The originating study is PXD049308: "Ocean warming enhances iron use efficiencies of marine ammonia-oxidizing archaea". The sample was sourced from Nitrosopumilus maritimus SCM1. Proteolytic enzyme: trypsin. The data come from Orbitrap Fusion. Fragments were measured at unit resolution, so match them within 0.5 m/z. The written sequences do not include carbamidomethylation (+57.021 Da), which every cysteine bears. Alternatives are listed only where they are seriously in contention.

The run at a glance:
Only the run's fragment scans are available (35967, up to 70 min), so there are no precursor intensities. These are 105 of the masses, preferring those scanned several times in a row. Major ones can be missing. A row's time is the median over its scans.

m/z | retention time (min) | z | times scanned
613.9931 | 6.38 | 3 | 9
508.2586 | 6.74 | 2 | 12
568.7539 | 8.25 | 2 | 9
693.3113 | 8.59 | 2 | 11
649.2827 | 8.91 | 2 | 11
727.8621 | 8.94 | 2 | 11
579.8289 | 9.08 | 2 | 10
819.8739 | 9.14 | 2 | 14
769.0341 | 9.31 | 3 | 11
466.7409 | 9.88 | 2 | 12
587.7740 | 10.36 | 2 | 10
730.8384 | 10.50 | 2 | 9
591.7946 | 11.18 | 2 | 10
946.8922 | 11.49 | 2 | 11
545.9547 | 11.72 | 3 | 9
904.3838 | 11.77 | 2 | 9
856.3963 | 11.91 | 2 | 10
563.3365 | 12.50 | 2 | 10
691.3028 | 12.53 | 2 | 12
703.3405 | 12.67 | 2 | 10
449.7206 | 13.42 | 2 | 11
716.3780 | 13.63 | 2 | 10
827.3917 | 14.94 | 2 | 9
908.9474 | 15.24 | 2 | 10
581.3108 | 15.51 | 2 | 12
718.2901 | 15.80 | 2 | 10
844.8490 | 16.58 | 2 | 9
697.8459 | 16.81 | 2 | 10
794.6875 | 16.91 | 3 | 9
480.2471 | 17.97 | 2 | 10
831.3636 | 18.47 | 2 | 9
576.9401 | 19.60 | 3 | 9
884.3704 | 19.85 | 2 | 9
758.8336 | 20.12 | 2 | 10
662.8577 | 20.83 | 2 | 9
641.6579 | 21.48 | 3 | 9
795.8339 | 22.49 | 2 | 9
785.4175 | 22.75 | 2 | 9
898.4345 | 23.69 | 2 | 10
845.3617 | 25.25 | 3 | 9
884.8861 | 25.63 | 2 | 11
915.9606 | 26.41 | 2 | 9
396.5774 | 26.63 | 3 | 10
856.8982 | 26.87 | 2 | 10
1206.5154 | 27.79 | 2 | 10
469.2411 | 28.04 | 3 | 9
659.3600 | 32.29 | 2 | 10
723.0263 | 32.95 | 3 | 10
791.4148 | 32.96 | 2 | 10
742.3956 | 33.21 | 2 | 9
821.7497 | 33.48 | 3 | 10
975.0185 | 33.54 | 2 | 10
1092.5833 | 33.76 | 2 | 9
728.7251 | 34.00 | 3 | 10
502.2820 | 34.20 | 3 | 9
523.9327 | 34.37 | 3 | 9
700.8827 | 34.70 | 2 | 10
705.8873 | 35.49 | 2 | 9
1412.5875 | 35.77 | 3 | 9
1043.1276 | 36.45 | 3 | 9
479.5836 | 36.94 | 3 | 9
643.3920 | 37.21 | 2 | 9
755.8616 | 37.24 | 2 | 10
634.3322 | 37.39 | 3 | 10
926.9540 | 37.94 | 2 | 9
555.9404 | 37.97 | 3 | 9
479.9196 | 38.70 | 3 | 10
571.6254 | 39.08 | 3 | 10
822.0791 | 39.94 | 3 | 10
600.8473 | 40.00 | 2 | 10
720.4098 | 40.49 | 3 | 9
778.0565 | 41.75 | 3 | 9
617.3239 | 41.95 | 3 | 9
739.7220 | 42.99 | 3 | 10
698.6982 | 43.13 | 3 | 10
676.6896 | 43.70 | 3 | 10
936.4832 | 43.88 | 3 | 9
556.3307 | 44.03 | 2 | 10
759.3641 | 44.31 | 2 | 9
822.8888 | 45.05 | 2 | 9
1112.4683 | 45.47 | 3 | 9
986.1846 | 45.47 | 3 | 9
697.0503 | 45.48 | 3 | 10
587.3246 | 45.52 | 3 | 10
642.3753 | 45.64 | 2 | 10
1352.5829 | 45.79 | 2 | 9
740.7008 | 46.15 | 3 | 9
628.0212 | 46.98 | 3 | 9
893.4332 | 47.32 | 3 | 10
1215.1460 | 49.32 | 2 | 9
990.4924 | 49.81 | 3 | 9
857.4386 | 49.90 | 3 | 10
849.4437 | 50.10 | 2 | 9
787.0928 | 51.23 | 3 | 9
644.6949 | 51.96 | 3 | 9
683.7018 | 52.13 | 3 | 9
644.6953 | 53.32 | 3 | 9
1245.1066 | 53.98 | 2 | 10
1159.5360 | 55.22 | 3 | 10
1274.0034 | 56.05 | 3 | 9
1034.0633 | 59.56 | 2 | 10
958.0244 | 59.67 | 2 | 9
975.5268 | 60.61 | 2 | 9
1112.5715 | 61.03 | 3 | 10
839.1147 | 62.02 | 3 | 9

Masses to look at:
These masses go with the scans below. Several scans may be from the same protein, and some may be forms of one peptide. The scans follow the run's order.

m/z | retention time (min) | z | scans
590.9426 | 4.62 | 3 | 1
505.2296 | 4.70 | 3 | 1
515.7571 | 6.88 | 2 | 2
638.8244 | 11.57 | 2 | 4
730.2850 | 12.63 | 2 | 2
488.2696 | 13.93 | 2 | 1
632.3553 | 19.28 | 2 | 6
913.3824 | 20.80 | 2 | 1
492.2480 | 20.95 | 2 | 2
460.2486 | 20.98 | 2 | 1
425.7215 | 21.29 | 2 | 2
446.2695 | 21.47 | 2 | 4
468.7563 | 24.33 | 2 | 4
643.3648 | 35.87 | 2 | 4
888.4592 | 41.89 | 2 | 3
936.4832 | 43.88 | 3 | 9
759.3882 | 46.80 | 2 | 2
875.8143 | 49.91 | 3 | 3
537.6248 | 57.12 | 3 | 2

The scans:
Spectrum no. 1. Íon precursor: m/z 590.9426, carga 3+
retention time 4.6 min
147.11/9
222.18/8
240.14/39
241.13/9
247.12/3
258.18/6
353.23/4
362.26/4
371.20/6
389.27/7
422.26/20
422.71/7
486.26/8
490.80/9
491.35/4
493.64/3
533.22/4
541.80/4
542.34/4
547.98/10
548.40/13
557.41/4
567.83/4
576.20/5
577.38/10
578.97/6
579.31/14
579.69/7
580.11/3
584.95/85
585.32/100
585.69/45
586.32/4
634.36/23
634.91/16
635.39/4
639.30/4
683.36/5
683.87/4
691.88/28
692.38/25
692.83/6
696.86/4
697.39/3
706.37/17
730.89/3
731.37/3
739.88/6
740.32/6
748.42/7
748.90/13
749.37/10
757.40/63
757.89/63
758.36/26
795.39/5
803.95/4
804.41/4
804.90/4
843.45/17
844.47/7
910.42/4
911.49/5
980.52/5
Interpreted peaks:
147.11	y1
362.26	y3
577.38	y5
706.37	y6
843.45	y7
422.26	y7++
980.52	y8
490.80	y8++
584.95	y10++
634.36	y11++
691.88	y12++
757.40	y13++
548.40	y14+++
389.27	b3
240.14	b2-H2O
371.20	b3-H2O
486.26	b4-H2O
910.42	b8-H2O
844.47	y7 M+1
Peptide matches:
- EKMDVSTHHETNSQK (prob. 99%)
From: Formyl transferase domain protein (Nmar_0223, A9A2Z1)

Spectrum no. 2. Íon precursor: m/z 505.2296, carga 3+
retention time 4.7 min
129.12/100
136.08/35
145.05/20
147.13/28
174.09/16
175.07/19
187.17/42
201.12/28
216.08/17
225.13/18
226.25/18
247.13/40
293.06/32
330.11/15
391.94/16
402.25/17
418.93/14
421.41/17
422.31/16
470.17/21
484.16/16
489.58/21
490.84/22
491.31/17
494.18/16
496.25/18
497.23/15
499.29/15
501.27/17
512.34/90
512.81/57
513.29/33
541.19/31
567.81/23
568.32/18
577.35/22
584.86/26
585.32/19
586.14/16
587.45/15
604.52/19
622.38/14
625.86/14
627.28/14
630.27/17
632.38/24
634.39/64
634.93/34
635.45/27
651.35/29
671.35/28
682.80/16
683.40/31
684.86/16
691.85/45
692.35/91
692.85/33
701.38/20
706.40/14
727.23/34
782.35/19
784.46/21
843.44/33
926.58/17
Compared with scan 1, the neutral mass is about 257.14 Da lighter. Shared peaks include scan 1's y1, y5, y6, y7, y8++, y10++, y11++ and y12++.
Interpreted peaks:
147.13	y1
577.35	y5
706.40	y6
843.44	y7
490.84	y8++
541.19	y9++
584.86	y10++
634.39	y11++
691.85	y12++
247.13	b2
671.35	b6
129.12	y1-H2O
499.29	prec-H2O+++
Peptide matches:
- MDVSTHHETNSQK (prob. 99%)
From: Formyl transferase domain protein (Nmar_0223, A9A2Z1)

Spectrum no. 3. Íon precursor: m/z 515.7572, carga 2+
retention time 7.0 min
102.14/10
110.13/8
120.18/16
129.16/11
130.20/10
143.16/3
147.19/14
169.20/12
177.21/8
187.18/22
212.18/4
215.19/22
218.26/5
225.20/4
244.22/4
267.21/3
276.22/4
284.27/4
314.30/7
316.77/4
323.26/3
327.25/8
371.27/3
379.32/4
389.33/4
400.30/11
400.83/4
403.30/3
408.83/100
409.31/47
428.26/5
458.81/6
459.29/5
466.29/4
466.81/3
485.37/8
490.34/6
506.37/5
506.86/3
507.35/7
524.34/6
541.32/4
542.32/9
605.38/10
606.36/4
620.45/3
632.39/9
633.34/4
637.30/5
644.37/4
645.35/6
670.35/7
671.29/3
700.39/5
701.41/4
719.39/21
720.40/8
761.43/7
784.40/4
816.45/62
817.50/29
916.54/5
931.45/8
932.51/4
Interpreted peaks:
147.19	y1
276.22	y2
389.33	y3
490.34	y4
605.38	y5
719.39	y6
816.45	y7
408.83	y7++
931.45	y8
466.29	y8++
215.19	b2
541.32	b5
129.16	y1-H2O
371.27	y3-H2O
524.34	b5-NH3
187.18	a2
284.27	a3
506.86	prec-H2O++
606.36	y5 M+1
720.40	y6 M+1
817.50	y7 M+1
932.51	y8 M+1
Peptide matches:
- VDPNDTLEK (prob. 99%)
From: Formyl transferase domain protein (Nmar_0223, A9A2Z1)

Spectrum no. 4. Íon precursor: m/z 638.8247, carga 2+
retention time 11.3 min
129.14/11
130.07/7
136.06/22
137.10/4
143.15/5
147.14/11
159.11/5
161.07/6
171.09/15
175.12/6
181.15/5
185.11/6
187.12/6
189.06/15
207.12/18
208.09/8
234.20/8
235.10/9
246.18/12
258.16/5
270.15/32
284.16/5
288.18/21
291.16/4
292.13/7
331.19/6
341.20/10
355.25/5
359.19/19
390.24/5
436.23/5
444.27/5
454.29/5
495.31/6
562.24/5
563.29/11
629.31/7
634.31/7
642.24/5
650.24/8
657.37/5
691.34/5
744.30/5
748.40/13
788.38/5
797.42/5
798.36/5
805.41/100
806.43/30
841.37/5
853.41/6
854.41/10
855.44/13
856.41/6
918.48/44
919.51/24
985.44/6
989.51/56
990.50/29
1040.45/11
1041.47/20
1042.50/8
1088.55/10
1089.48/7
Interpreted peaks:
147.14	y1
246.18	y2
563.29	y5
634.31	y6
748.40	y7
805.41	y8
918.48	y9
989.51	y10
495.31	y10++
1088.55	y11
189.06	b2
288.18	b3
359.19	b4
129.14	y1-H2O
788.38	y8-NH3
171.09	b2-H2O
270.15	b3-H2O
341.20	b4-H2O
454.29	b5-H2O
161.07	a2
331.19	a4
444.27	a5
806.43	y8 M+1
919.51	y9 M+1
990.50	y10 M+1
1089.48	y11 M+1
Peptide matches:
- TSVALGNASDDVK (prob. 99%)
From: Phosphoglycolate phosphatase (Nmar_0685, A9A492)

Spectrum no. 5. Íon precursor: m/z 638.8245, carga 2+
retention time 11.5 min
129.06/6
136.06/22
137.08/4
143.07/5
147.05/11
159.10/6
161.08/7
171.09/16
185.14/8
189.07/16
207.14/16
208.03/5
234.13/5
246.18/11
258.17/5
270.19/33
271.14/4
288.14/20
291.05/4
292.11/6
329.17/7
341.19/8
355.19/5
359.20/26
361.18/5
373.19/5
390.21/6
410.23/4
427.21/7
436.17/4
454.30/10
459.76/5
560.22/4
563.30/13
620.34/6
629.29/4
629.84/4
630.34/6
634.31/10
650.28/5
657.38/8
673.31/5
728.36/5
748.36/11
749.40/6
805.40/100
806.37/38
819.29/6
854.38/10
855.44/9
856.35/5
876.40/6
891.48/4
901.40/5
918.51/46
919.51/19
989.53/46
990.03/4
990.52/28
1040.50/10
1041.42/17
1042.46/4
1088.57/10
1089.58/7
Same precursor as scan 4 and at about the same time. Shared peaks include that scan's y2, y5, y6, y7, y8, y9, y10 and y11.
Interpreted peaks:
147.05	y1
246.18	y2
361.18	y3
563.30	y5
634.31	y6
748.36	y7
805.40	y8
918.51	y9
459.76	y9++
989.53	y10
1088.57	y11
189.07	b2
288.14	b3
359.20	b4
129.06	y1-H2O
901.40	y9-NH3
171.09	b2-H2O
270.19	b3-H2O
341.19	b4-H2O
454.30	b5-H2O
161.08	a2
629.84	prec-H2O++
749.40	y7 M+1
806.37	y8 M+1
919.51	y9 M+1
1089.58	y11 M+1
Peptide matches:
- TSVALGNASDDVK (prob. 99%)
From: Phosphoglycolate phosphatase (Nmar_0685, A9A492)

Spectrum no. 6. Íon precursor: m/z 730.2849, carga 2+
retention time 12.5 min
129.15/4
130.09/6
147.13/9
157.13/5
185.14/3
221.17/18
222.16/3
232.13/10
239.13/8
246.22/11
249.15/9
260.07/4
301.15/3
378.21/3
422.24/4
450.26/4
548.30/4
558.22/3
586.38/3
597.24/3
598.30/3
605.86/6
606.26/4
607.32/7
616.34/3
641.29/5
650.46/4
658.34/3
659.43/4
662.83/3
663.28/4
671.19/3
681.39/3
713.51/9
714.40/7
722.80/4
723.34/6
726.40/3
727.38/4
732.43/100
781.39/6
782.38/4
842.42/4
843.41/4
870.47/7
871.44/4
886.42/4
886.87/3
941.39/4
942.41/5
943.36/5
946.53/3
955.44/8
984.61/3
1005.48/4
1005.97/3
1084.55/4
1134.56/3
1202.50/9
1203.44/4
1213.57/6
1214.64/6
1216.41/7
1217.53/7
Interpreted peaks: -
Peptide matches: no confident match

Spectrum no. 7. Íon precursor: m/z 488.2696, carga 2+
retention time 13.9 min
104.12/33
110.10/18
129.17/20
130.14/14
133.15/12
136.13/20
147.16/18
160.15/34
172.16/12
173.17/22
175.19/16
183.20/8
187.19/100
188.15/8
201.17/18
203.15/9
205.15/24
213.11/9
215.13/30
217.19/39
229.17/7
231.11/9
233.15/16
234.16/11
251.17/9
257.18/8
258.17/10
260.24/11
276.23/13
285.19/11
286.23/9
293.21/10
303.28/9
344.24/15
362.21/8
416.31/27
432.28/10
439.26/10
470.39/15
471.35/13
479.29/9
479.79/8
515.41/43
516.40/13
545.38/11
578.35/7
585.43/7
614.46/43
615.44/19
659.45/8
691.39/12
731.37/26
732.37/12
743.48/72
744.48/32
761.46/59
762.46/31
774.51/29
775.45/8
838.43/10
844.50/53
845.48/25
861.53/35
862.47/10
Interpreted peaks:
175.19	y1
303.28	y2
416.31	y3
515.41	y4
258.17	y4++
614.46	y5
743.48	y6
844.50	y7
233.15	b2
362.21	b3
285.19	y2-H2O
215.13	b2-H2O
344.24	b3-H2O
205.15	a2
479.29	prec-H2O++
516.40	y4 M+1
615.44	y5 M+1
744.48	y6 M+1
845.48	y7 M+1
Peptide matches:
- MTEVVLQR (prob. 99%)
From: Phosphoglycolate phosphatase (Nmar_0685, A9A492)

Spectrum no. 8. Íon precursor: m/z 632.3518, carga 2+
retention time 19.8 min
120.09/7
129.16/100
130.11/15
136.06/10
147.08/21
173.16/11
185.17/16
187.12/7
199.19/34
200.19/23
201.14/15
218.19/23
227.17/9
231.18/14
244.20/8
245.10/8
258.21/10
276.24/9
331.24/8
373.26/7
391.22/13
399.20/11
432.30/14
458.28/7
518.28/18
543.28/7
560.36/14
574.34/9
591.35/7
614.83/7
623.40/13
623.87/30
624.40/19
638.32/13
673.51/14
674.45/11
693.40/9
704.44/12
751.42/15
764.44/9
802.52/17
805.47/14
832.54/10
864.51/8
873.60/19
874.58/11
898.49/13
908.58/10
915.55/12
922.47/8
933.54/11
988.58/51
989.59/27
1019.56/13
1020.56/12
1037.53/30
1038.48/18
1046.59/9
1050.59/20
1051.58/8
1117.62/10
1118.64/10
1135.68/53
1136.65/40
Interpreted peaks:
147.08	y1
218.19	y2
331.24	y3
432.30	y4
560.36	y5
673.51	y6
802.52	y7
873.60	y8
988.58	y9
1135.68	y10
276.24	b2
391.22	b3
591.35	b5
704.44	b6
832.54	b7
933.54	b8
1046.59	b9
1117.62	b10
129.16	y1-H2O
543.28	y5-NH3
258.21	b2-H2O
373.26	b3-H2O
574.34	b5-NH3
915.55	b8-H2O
458.28	b8-H2O++
623.40	prec-H2O++
120.09	Imm-F
874.58	y8 M+1
989.59	y9 M+1
1136.65	y10 M+1
Peptide matches:
- KFDAEIQTLAK (prob. 99%)
From: Formyl transferase domain protein (Nmar_0223, A9A2Z1)

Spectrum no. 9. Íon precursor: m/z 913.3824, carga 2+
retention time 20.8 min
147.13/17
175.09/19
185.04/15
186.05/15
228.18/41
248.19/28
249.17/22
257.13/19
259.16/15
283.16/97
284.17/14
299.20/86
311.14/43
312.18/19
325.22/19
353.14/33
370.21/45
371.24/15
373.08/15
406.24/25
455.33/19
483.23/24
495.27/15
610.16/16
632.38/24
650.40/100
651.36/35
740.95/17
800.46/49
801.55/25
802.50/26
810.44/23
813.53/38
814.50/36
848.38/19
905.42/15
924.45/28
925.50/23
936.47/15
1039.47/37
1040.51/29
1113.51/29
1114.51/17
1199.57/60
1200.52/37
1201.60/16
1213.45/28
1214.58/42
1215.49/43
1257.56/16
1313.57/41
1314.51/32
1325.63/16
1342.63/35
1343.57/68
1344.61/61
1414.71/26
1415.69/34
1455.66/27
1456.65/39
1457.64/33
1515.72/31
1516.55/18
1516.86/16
Interpreted peaks:
147.13	y1
248.19	y2
406.24	y4
650.40	y6
810.44	y7
924.45	y8
1039.47	y9
1199.57	y10
1313.57	y11
1414.71	y12
1515.72	y13
311.14	b2
632.38	y6-H2O
495.27	b4-H2O
610.16	b5-NH3
283.16	a2
651.36	y6 M+1
1040.51	y9 M+1
1200.52	y10 M+1
1314.51	y11 M+1
1516.55	y13 M+1
Peptide matches:
- YFTTNCDNCPFGTTK (prob. 99%)
From: Uncharacterized protein (Nmar_1000, A9A3G4)

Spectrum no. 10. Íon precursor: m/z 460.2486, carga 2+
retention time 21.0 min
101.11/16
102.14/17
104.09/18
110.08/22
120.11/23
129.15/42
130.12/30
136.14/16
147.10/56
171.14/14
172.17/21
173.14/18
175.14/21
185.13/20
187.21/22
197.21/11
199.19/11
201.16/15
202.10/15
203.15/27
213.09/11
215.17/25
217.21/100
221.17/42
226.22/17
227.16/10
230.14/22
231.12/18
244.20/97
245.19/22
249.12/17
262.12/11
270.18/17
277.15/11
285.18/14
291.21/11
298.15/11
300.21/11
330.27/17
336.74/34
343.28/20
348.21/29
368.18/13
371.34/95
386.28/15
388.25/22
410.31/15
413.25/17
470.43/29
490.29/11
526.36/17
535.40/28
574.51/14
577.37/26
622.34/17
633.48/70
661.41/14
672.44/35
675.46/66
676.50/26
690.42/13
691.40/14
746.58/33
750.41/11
Interpreted peaks:
147.10	y1
244.20	y2
490.29	y4
577.37	y5
690.42	y6
230.14	b2
129.15	y1-H2O
226.22	y2-H2O
213.09	b2-NH3
413.25	b4-NH3
202.10	a2
343.28	y3 or b3
120.11	Imm-F
Peptide matches:
- NDLSFVPK (prob. 99%)
From: NAD-dependent epimerase/dehydratase (Nmar_0168, A9A1U3)

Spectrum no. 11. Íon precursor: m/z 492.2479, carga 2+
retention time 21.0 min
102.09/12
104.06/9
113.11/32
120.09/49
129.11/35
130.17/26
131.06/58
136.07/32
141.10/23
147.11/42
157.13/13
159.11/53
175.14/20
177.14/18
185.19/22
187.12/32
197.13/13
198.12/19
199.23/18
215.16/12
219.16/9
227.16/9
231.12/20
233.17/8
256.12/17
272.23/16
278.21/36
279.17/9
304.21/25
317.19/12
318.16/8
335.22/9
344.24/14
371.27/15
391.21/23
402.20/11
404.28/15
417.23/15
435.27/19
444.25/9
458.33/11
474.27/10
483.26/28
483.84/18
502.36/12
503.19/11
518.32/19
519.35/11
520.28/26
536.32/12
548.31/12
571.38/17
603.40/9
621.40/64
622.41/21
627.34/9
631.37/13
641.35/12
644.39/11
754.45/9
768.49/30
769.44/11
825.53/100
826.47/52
Interpreted peaks:
147.11	y1
278.21	y2
391.21	y3
520.28	y4
621.40	y5
768.49	y6
825.53	y7
159.11	b2
129.11	y1-H2O
603.40	y5-H2O
141.10	b2-H2O
198.12	b3-H2O
131.06	a2
483.26	prec-H2O++
104.06	Imm-M
120.09	Imm-F
622.41	y5 M+1
769.44	y6 M+1
826.47	y7 M+1
Peptide matches:
- GTGFTEIMK (prob. 99%)
From: Phosphoglycolate phosphatase (Nmar_0685, A9A492)

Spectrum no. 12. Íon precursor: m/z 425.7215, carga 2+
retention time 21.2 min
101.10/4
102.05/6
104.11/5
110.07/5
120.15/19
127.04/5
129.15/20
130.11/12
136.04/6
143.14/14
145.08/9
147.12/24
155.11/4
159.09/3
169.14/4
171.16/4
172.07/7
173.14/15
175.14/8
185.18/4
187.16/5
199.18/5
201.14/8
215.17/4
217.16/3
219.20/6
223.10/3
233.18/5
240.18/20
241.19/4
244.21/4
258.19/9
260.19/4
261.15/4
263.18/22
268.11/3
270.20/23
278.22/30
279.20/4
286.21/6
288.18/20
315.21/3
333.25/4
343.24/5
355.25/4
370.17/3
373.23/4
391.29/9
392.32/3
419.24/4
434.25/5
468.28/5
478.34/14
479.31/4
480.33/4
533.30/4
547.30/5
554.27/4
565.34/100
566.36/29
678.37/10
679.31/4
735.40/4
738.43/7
Interpreted peaks:
147.12	y1
278.22	y2
391.29	y3
478.34	y4
565.34	y5
678.37	y6
735.40	y7
173.14	b2
286.21	b3
129.15	y1-H2O
260.19	y2-H2O
547.30	y5-H2O
155.11	b2-H2O
268.11	b3-H2O
355.25	b4-H2O
145.08	a2
258.19	a3
104.11	Imm-M
392.32	y3 M+1
479.31	y4 M+1
566.36	y5 M+1
679.31	y6 M+1
Peptide matches:
- DGISSLMK (prob. 99%)
From: NAD-dependent epimerase/dehydratase (Nmar_0168, A9A1U3)

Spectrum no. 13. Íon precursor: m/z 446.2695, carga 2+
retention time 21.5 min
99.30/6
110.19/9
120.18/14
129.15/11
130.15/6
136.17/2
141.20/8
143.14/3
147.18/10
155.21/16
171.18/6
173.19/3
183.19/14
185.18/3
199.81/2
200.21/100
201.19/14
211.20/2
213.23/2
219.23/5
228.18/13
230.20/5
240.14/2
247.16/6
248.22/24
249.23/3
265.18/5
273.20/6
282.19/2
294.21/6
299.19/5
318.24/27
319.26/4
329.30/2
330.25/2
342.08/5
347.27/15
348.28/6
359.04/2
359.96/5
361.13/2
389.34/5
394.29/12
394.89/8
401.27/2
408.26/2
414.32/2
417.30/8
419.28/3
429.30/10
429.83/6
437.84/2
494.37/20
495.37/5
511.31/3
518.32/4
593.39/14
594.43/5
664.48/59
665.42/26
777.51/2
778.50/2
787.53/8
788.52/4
Interpreted peaks:
147.18	y1
248.22	y2
347.27	y3
494.37	y4
593.39	y5
664.48	y6
777.51	y7
389.34	y7++
228.18	b2
299.19	b3
129.15	y1-H2O
230.20	y2-H2O
329.30	y3-H2O
211.20	b2-NH3
282.19	b3-NH3
200.21	a2
120.18	Imm-F
495.37	y4 M+1
594.43	y5 M+1
665.42	y6 M+1
Peptide matches:
- NIAVFVTK (prob. 99%)
From: Formyl transferase domain protein (Nmar_0223, A9A2Z1)

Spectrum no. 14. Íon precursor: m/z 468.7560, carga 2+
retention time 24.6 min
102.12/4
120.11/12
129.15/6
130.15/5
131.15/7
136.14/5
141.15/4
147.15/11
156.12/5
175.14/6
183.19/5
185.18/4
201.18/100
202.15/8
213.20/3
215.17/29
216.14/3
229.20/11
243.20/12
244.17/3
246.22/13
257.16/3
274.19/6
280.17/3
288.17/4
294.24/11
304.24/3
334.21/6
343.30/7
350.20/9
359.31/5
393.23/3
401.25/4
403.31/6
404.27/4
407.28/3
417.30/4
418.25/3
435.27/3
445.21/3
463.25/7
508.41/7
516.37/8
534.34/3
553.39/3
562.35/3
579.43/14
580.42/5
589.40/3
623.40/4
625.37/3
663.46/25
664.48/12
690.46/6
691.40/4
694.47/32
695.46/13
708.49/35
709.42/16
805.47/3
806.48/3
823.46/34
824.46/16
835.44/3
Interpreted peaks:
147.15	y1
294.24	y2
407.28	y3
508.41	y4
623.40	y5
694.47	y6
823.46	y7
243.20	b2
129.15	y1-H2O
805.47	y7-H2O
625.37	b6-H2O
215.17	a2
401.25	a4
120.11	Imm-F
695.46	y6 M+1
824.46	y7 M+1
Peptide matches:
- LEADTLFK (prob. 99%)
From: Formyl transferase domain protein (Nmar_0223, A9A2Z1)

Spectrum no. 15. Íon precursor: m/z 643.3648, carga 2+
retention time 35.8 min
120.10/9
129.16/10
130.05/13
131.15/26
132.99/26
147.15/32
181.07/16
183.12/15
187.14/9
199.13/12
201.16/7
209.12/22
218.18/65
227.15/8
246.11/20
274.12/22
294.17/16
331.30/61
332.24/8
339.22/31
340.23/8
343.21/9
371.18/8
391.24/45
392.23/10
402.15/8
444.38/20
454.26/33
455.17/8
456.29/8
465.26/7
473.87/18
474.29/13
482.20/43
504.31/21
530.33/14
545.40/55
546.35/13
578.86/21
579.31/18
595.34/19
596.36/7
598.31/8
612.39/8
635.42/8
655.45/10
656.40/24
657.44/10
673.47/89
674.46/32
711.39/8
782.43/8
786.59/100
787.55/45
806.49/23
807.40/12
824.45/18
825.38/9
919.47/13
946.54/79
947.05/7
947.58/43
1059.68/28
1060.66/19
Interpreted peaks:
147.15	y1
218.18	y2
331.30	y3
444.38	y4
545.40	y5
673.47	y6
786.59	y7
946.54	y8
473.87	y8++
1059.68	y9
530.33	y9++
578.86	y10++
227.15	b2
340.23	b3
129.16	y1-H2O
201.16	y2-NH3
655.45	y6-H2O
656.40	y6-NH3
209.12	b2-H2O
482.20	b4-H2O
595.34	b5-H2O
824.45	b7-H2O
199.13	a2
546.35	y5 M+1
657.44	y6-NH3 M+1
674.46	y6 M+1
787.55	y7 M+1
1060.66	y9 M+1
Peptide matches:
- EPLCLQTILAK (prob. 99%)
From: Formyl transferase domain protein (Nmar_0223, A9A2Z1)

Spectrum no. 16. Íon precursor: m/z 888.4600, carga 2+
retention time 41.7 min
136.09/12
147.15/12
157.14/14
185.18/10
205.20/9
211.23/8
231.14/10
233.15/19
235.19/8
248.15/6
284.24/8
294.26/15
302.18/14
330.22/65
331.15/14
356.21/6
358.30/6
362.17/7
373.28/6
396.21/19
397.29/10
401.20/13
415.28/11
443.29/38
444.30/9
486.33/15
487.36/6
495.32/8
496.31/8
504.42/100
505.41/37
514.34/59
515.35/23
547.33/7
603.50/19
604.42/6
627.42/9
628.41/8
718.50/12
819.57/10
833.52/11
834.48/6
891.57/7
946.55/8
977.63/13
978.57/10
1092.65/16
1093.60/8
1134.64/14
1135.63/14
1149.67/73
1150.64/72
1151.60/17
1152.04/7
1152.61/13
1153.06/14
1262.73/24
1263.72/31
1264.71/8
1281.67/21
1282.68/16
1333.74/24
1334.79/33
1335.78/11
Interpreted peaks:
147.15	y1
294.26	y2
504.42	y4
603.50	y5
718.50	y6
819.57	y7
977.63	y9
1092.65	y10
1149.67	y11
1262.73	y12
1333.74	y13
231.14	b2
330.22	b3
443.29	b4
514.34	b5
627.42	b6
496.31	b5-H2O
302.18	a3
415.28	a4
486.33	a5 or y4-H2O
444.30	b4 M+1
505.41	y4 M+1
515.35	b5 M+1
604.42	y5 M+1
1093.60	y10 M+1
Peptide matches:
- DDVIAIGDSATDVPLFK (prob. 99%)
From: Phosphoglycolate phosphatase (Nmar_0685, A9A492)

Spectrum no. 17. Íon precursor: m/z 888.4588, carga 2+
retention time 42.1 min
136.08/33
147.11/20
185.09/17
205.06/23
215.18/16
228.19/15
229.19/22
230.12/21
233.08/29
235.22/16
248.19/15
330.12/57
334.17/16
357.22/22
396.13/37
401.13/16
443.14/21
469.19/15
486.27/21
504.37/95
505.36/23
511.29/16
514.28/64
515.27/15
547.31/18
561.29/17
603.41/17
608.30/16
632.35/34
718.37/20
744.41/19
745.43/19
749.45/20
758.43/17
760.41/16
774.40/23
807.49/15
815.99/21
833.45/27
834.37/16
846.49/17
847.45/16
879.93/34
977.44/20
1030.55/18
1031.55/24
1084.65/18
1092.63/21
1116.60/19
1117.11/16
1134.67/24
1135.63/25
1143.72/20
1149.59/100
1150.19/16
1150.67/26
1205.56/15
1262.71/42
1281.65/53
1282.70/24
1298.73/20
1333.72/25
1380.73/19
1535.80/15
Same precursor as scan 16 and at about the same time. The peaks in common include scan 16's y4, y5, y6, y9, y10, y11, y12 and y13.
Interpreted peaks:
147.11	y1
504.37	y4
603.41	y5
718.37	y6
977.44	y9
1092.63	y10
1149.59	y11
1262.71	y12
1333.72	y13
330.12	b3
443.14	b4
514.28	b5
1030.55	a11
486.27	a5 or y4-H2O
879.93	prec-H2O++
505.36	y4 M+1
515.27	b5 M+1
Peptide matches:
- DDVIAIGDSATDVPLFK (prob. 99%)
From: Phosphoglycolate phosphatase (Nmar_0685, A9A492)

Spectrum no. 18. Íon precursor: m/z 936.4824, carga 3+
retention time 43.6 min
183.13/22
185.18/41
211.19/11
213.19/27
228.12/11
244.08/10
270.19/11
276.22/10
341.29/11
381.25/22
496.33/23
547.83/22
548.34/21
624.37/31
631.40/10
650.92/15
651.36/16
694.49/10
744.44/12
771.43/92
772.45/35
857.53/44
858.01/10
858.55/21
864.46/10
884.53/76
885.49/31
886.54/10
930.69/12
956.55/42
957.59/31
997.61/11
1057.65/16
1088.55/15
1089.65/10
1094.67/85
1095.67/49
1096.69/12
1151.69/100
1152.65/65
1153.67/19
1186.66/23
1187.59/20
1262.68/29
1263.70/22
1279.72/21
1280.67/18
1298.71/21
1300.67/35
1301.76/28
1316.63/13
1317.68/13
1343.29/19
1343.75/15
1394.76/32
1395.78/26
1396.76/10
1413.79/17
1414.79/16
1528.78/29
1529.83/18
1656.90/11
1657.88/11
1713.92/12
Interpreted peaks:
381.25	y3
496.33	y4
624.37	y5
771.43	y6
884.53	y7
997.61	y8
1094.67	y9
547.83	y9++
1151.69	y10
1279.72	y11
1394.76	y12
213.19	b2
270.19	b3
694.49	b7
956.55	b9
1057.65	b10
1186.66	b11
1300.67	b12
650.92	b12++
1413.79	b13
1528.78	b14
1656.90	b15
1713.92	b16
276.22	y2-H2O
1262.68	y11-NH3
185.18	a2
341.29	a4
857.53	b8 or b16++
930.69	prec-H2O+++
772.45	y6 M+1
885.49	y7 M+1
957.59	b9 M+1
1095.67	y9 M+1
1152.65	y10 M+1
1187.59	b11 M+1
1263.70	y11-NH3 M+1
1280.67	y11 M+1
1301.76	b12 M+1
1395.78	y12 M+1
1414.79	b13 M+1
1529.83	b14 M+1
1657.88	b15 M+1
Peptide matches:
- IVGVTSHYVTENLDQGPIIFQDSFK (prob. 99%)
From: Formyl transferase domain protein (Nmar_0223, A9A2Z1)

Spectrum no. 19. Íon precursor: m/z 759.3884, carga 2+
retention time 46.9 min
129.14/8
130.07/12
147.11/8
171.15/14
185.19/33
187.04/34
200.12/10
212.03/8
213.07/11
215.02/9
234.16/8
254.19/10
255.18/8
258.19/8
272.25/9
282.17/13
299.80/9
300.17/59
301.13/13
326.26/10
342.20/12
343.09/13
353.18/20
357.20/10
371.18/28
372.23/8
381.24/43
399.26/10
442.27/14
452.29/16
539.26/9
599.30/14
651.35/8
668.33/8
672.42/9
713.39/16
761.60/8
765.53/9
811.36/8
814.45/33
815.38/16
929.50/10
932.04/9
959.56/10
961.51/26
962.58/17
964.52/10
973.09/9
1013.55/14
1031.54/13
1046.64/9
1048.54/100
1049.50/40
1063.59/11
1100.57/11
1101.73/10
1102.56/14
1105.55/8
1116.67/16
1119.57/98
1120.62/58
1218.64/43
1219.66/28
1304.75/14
Interpreted peaks:
147.11	y1
234.16	y2
381.24	y3
599.30	y5
713.39	y6
814.45	y7
961.51	y8
1048.54	y9
1119.57	y10
1218.64	y11
187.04	b2
300.17	b3
399.26	b4
129.14	y1-H2O
130.07	y1-NH3
1031.54	y9-NH3
1102.56	y10-NH3
282.17	b3-H2O
539.26	b6-H2O
272.25	a3
371.18	a4
442.27	a5
452.29	y4 or b5-H2O
815.38	y7 M+1
962.58	y8 M+1
1049.50	y9 M+1
1120.62	y10 M+1
1219.66	y11 M+1
Peptide matches:
- EGIVASFTNFAFSK (prob. 99%)
From: Formyl transferase domain protein (Nmar_0223, A9A2Z1)

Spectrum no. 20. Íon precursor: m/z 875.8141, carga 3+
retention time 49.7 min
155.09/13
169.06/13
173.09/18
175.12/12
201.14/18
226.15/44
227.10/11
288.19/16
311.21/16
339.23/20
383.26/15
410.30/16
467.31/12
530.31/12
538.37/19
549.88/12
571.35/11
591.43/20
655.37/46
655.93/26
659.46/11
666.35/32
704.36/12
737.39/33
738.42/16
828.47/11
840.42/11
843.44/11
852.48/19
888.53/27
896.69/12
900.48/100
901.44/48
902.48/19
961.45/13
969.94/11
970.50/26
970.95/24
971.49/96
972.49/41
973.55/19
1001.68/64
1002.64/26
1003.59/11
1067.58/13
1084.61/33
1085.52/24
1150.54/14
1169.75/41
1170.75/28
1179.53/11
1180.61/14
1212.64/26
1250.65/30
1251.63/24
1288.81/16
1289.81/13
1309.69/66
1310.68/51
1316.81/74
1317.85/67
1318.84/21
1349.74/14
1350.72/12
Interpreted peaks:
175.12	y1
467.31	y3
538.37	y4
666.35	y5
737.39	y6
900.48	y7
971.49	y8
1084.61	y9
1212.64	y11
1309.69	y12
655.37	y12++
969.94	y18++
591.43	b5
888.53	b8
1001.68	b9
549.88	b10++
1169.75	b11
1316.81	b12
828.47	b16++
1067.58	y9-NH3
738.42	y6 M+1
901.44	y7 M+1
972.49	y8 M+1
1002.64	b9 M+1
1085.52	y9 M+1
1170.75	b11 M+1
1310.68	y12 M+1
1317.85	b12 M+1
Peptide matches:
- IINIHPSLLPAFPGALAYAQAYER (prob. 99%)
From: Formyl transferase domain protein (Nmar_0223, A9A2Z1)

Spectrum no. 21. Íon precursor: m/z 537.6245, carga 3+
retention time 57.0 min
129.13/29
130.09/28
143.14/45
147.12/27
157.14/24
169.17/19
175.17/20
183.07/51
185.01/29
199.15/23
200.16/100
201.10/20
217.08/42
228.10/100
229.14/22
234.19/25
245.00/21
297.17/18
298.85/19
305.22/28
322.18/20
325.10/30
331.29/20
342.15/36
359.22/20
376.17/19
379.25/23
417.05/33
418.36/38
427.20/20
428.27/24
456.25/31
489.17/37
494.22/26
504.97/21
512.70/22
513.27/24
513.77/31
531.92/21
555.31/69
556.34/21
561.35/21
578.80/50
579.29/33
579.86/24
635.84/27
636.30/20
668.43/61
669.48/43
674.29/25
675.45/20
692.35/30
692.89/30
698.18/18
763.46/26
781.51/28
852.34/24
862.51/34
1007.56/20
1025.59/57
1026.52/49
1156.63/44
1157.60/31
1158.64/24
Interpreted peaks:
147.12	y1
234.19	y2
305.22	y3
418.36	y4
555.31	y5
668.43	y6
781.51	y7
456.25	y8++
1025.59	y9
513.77	y9++
1156.63	y10
578.80	y10++
635.84	y11++
692.35	y12++
228.10	b3
342.15	b4
129.13	y1-H2O
763.46	y7-H2O
1007.56	y9-H2O
200.16	a3
531.92	prec-H2O+++
556.34	y5 M+1
1157.60	y10 M+1
Peptide matches:
- GGINLMDEILHLASK (prob. 99%)
From: Uncharacterized protein (Nmar_1000, A9A3G4)

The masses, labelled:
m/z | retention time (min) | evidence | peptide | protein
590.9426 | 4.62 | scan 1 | EKMDVSTHHETNSQK | Formyl transferase domain protein (A9A2Z1)
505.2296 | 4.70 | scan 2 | MDVSTHHETNSQK | Formyl transferase domain protein (A9A2Z1)
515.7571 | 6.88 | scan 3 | VDPNDTLEK | Formyl transferase domain protein (A9A2Z1)
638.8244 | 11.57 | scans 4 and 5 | TSVALGNASDDVK | Nmar_0685
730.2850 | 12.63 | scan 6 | no label | -
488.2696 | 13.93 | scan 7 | MTEVVLQR | Nmar_0685
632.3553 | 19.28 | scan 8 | KFDAEIQTLAK | Formyl transferase domain protein (A9A2Z1)
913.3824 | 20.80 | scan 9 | YFTTNCDNCPFGTTK | Uncharacterized protein (A9A3G4)
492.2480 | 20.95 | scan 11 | GTGFTEIMK | Nmar_0685
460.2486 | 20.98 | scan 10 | NDLSFVPK | NAD-dependent epimerase/dehydratase (A9A1U3)
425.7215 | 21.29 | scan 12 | DGISSLMK | NAD-dependent epimerase/dehydratase (A9A1U3)
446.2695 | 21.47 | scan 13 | NIAVFVTK | Formyl transferase domain protein (A9A2Z1)
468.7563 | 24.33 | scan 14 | LEADTLFK | Formyl transferase domain protein (A9A2Z1)
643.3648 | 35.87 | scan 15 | EPLCLQTILAK | Formyl transferase domain protein (A9A2Z1)
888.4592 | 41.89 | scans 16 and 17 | DDVIAIGDSATDVPLFK | Nmar_0685
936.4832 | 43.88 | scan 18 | IVGVTSHYVTENLDQGPIIFQDSFK | Formyl transferase domain protein (A9A2Z1)
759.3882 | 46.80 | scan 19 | EGIVASFTNFAFSK | Formyl transferase domain protein (A9A2Z1)
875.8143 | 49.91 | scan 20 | IINIHPSLLPAFPGALAYAQAYER | Formyl transferase domain protein (A9A2Z1)
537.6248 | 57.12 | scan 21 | GGINLMDEILHLASK | Uncharacterized protein (A9A3G4)

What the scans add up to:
- Scans 1, 2, 3, 8, 13, 14, 15, 18, 19 and 20: 10 peptides of Formyl transferase domain protein (Nmar_0223, A9A2Z1). These scans cover residues 25-38, 70-80, 82-115, 192-215, 219-252 and 260-267 of its 289 residues.
- Scans 4, 5, 7, 11, 16 and 17: 4 peptides of Phosphoglycolate phosphatase (Nmar_0685, A9A492). These scans cover residues 111-118, 155-163, 170-186 and 190-202 of its 231 residues.
- Scans 9 and 21: 2 peptides of Uncharacterized protein (Nmar_1000, A9A3G4). These scans cover residues 260-274 and 389-403 of its 436 residues.
- Scans 10 and 12: 2 peptides of NAD-dependent epimerase/dehydratase (Nmar_0168, A9A1U3). These scans cover residues 284-291 and 296-303 of its 308 residues.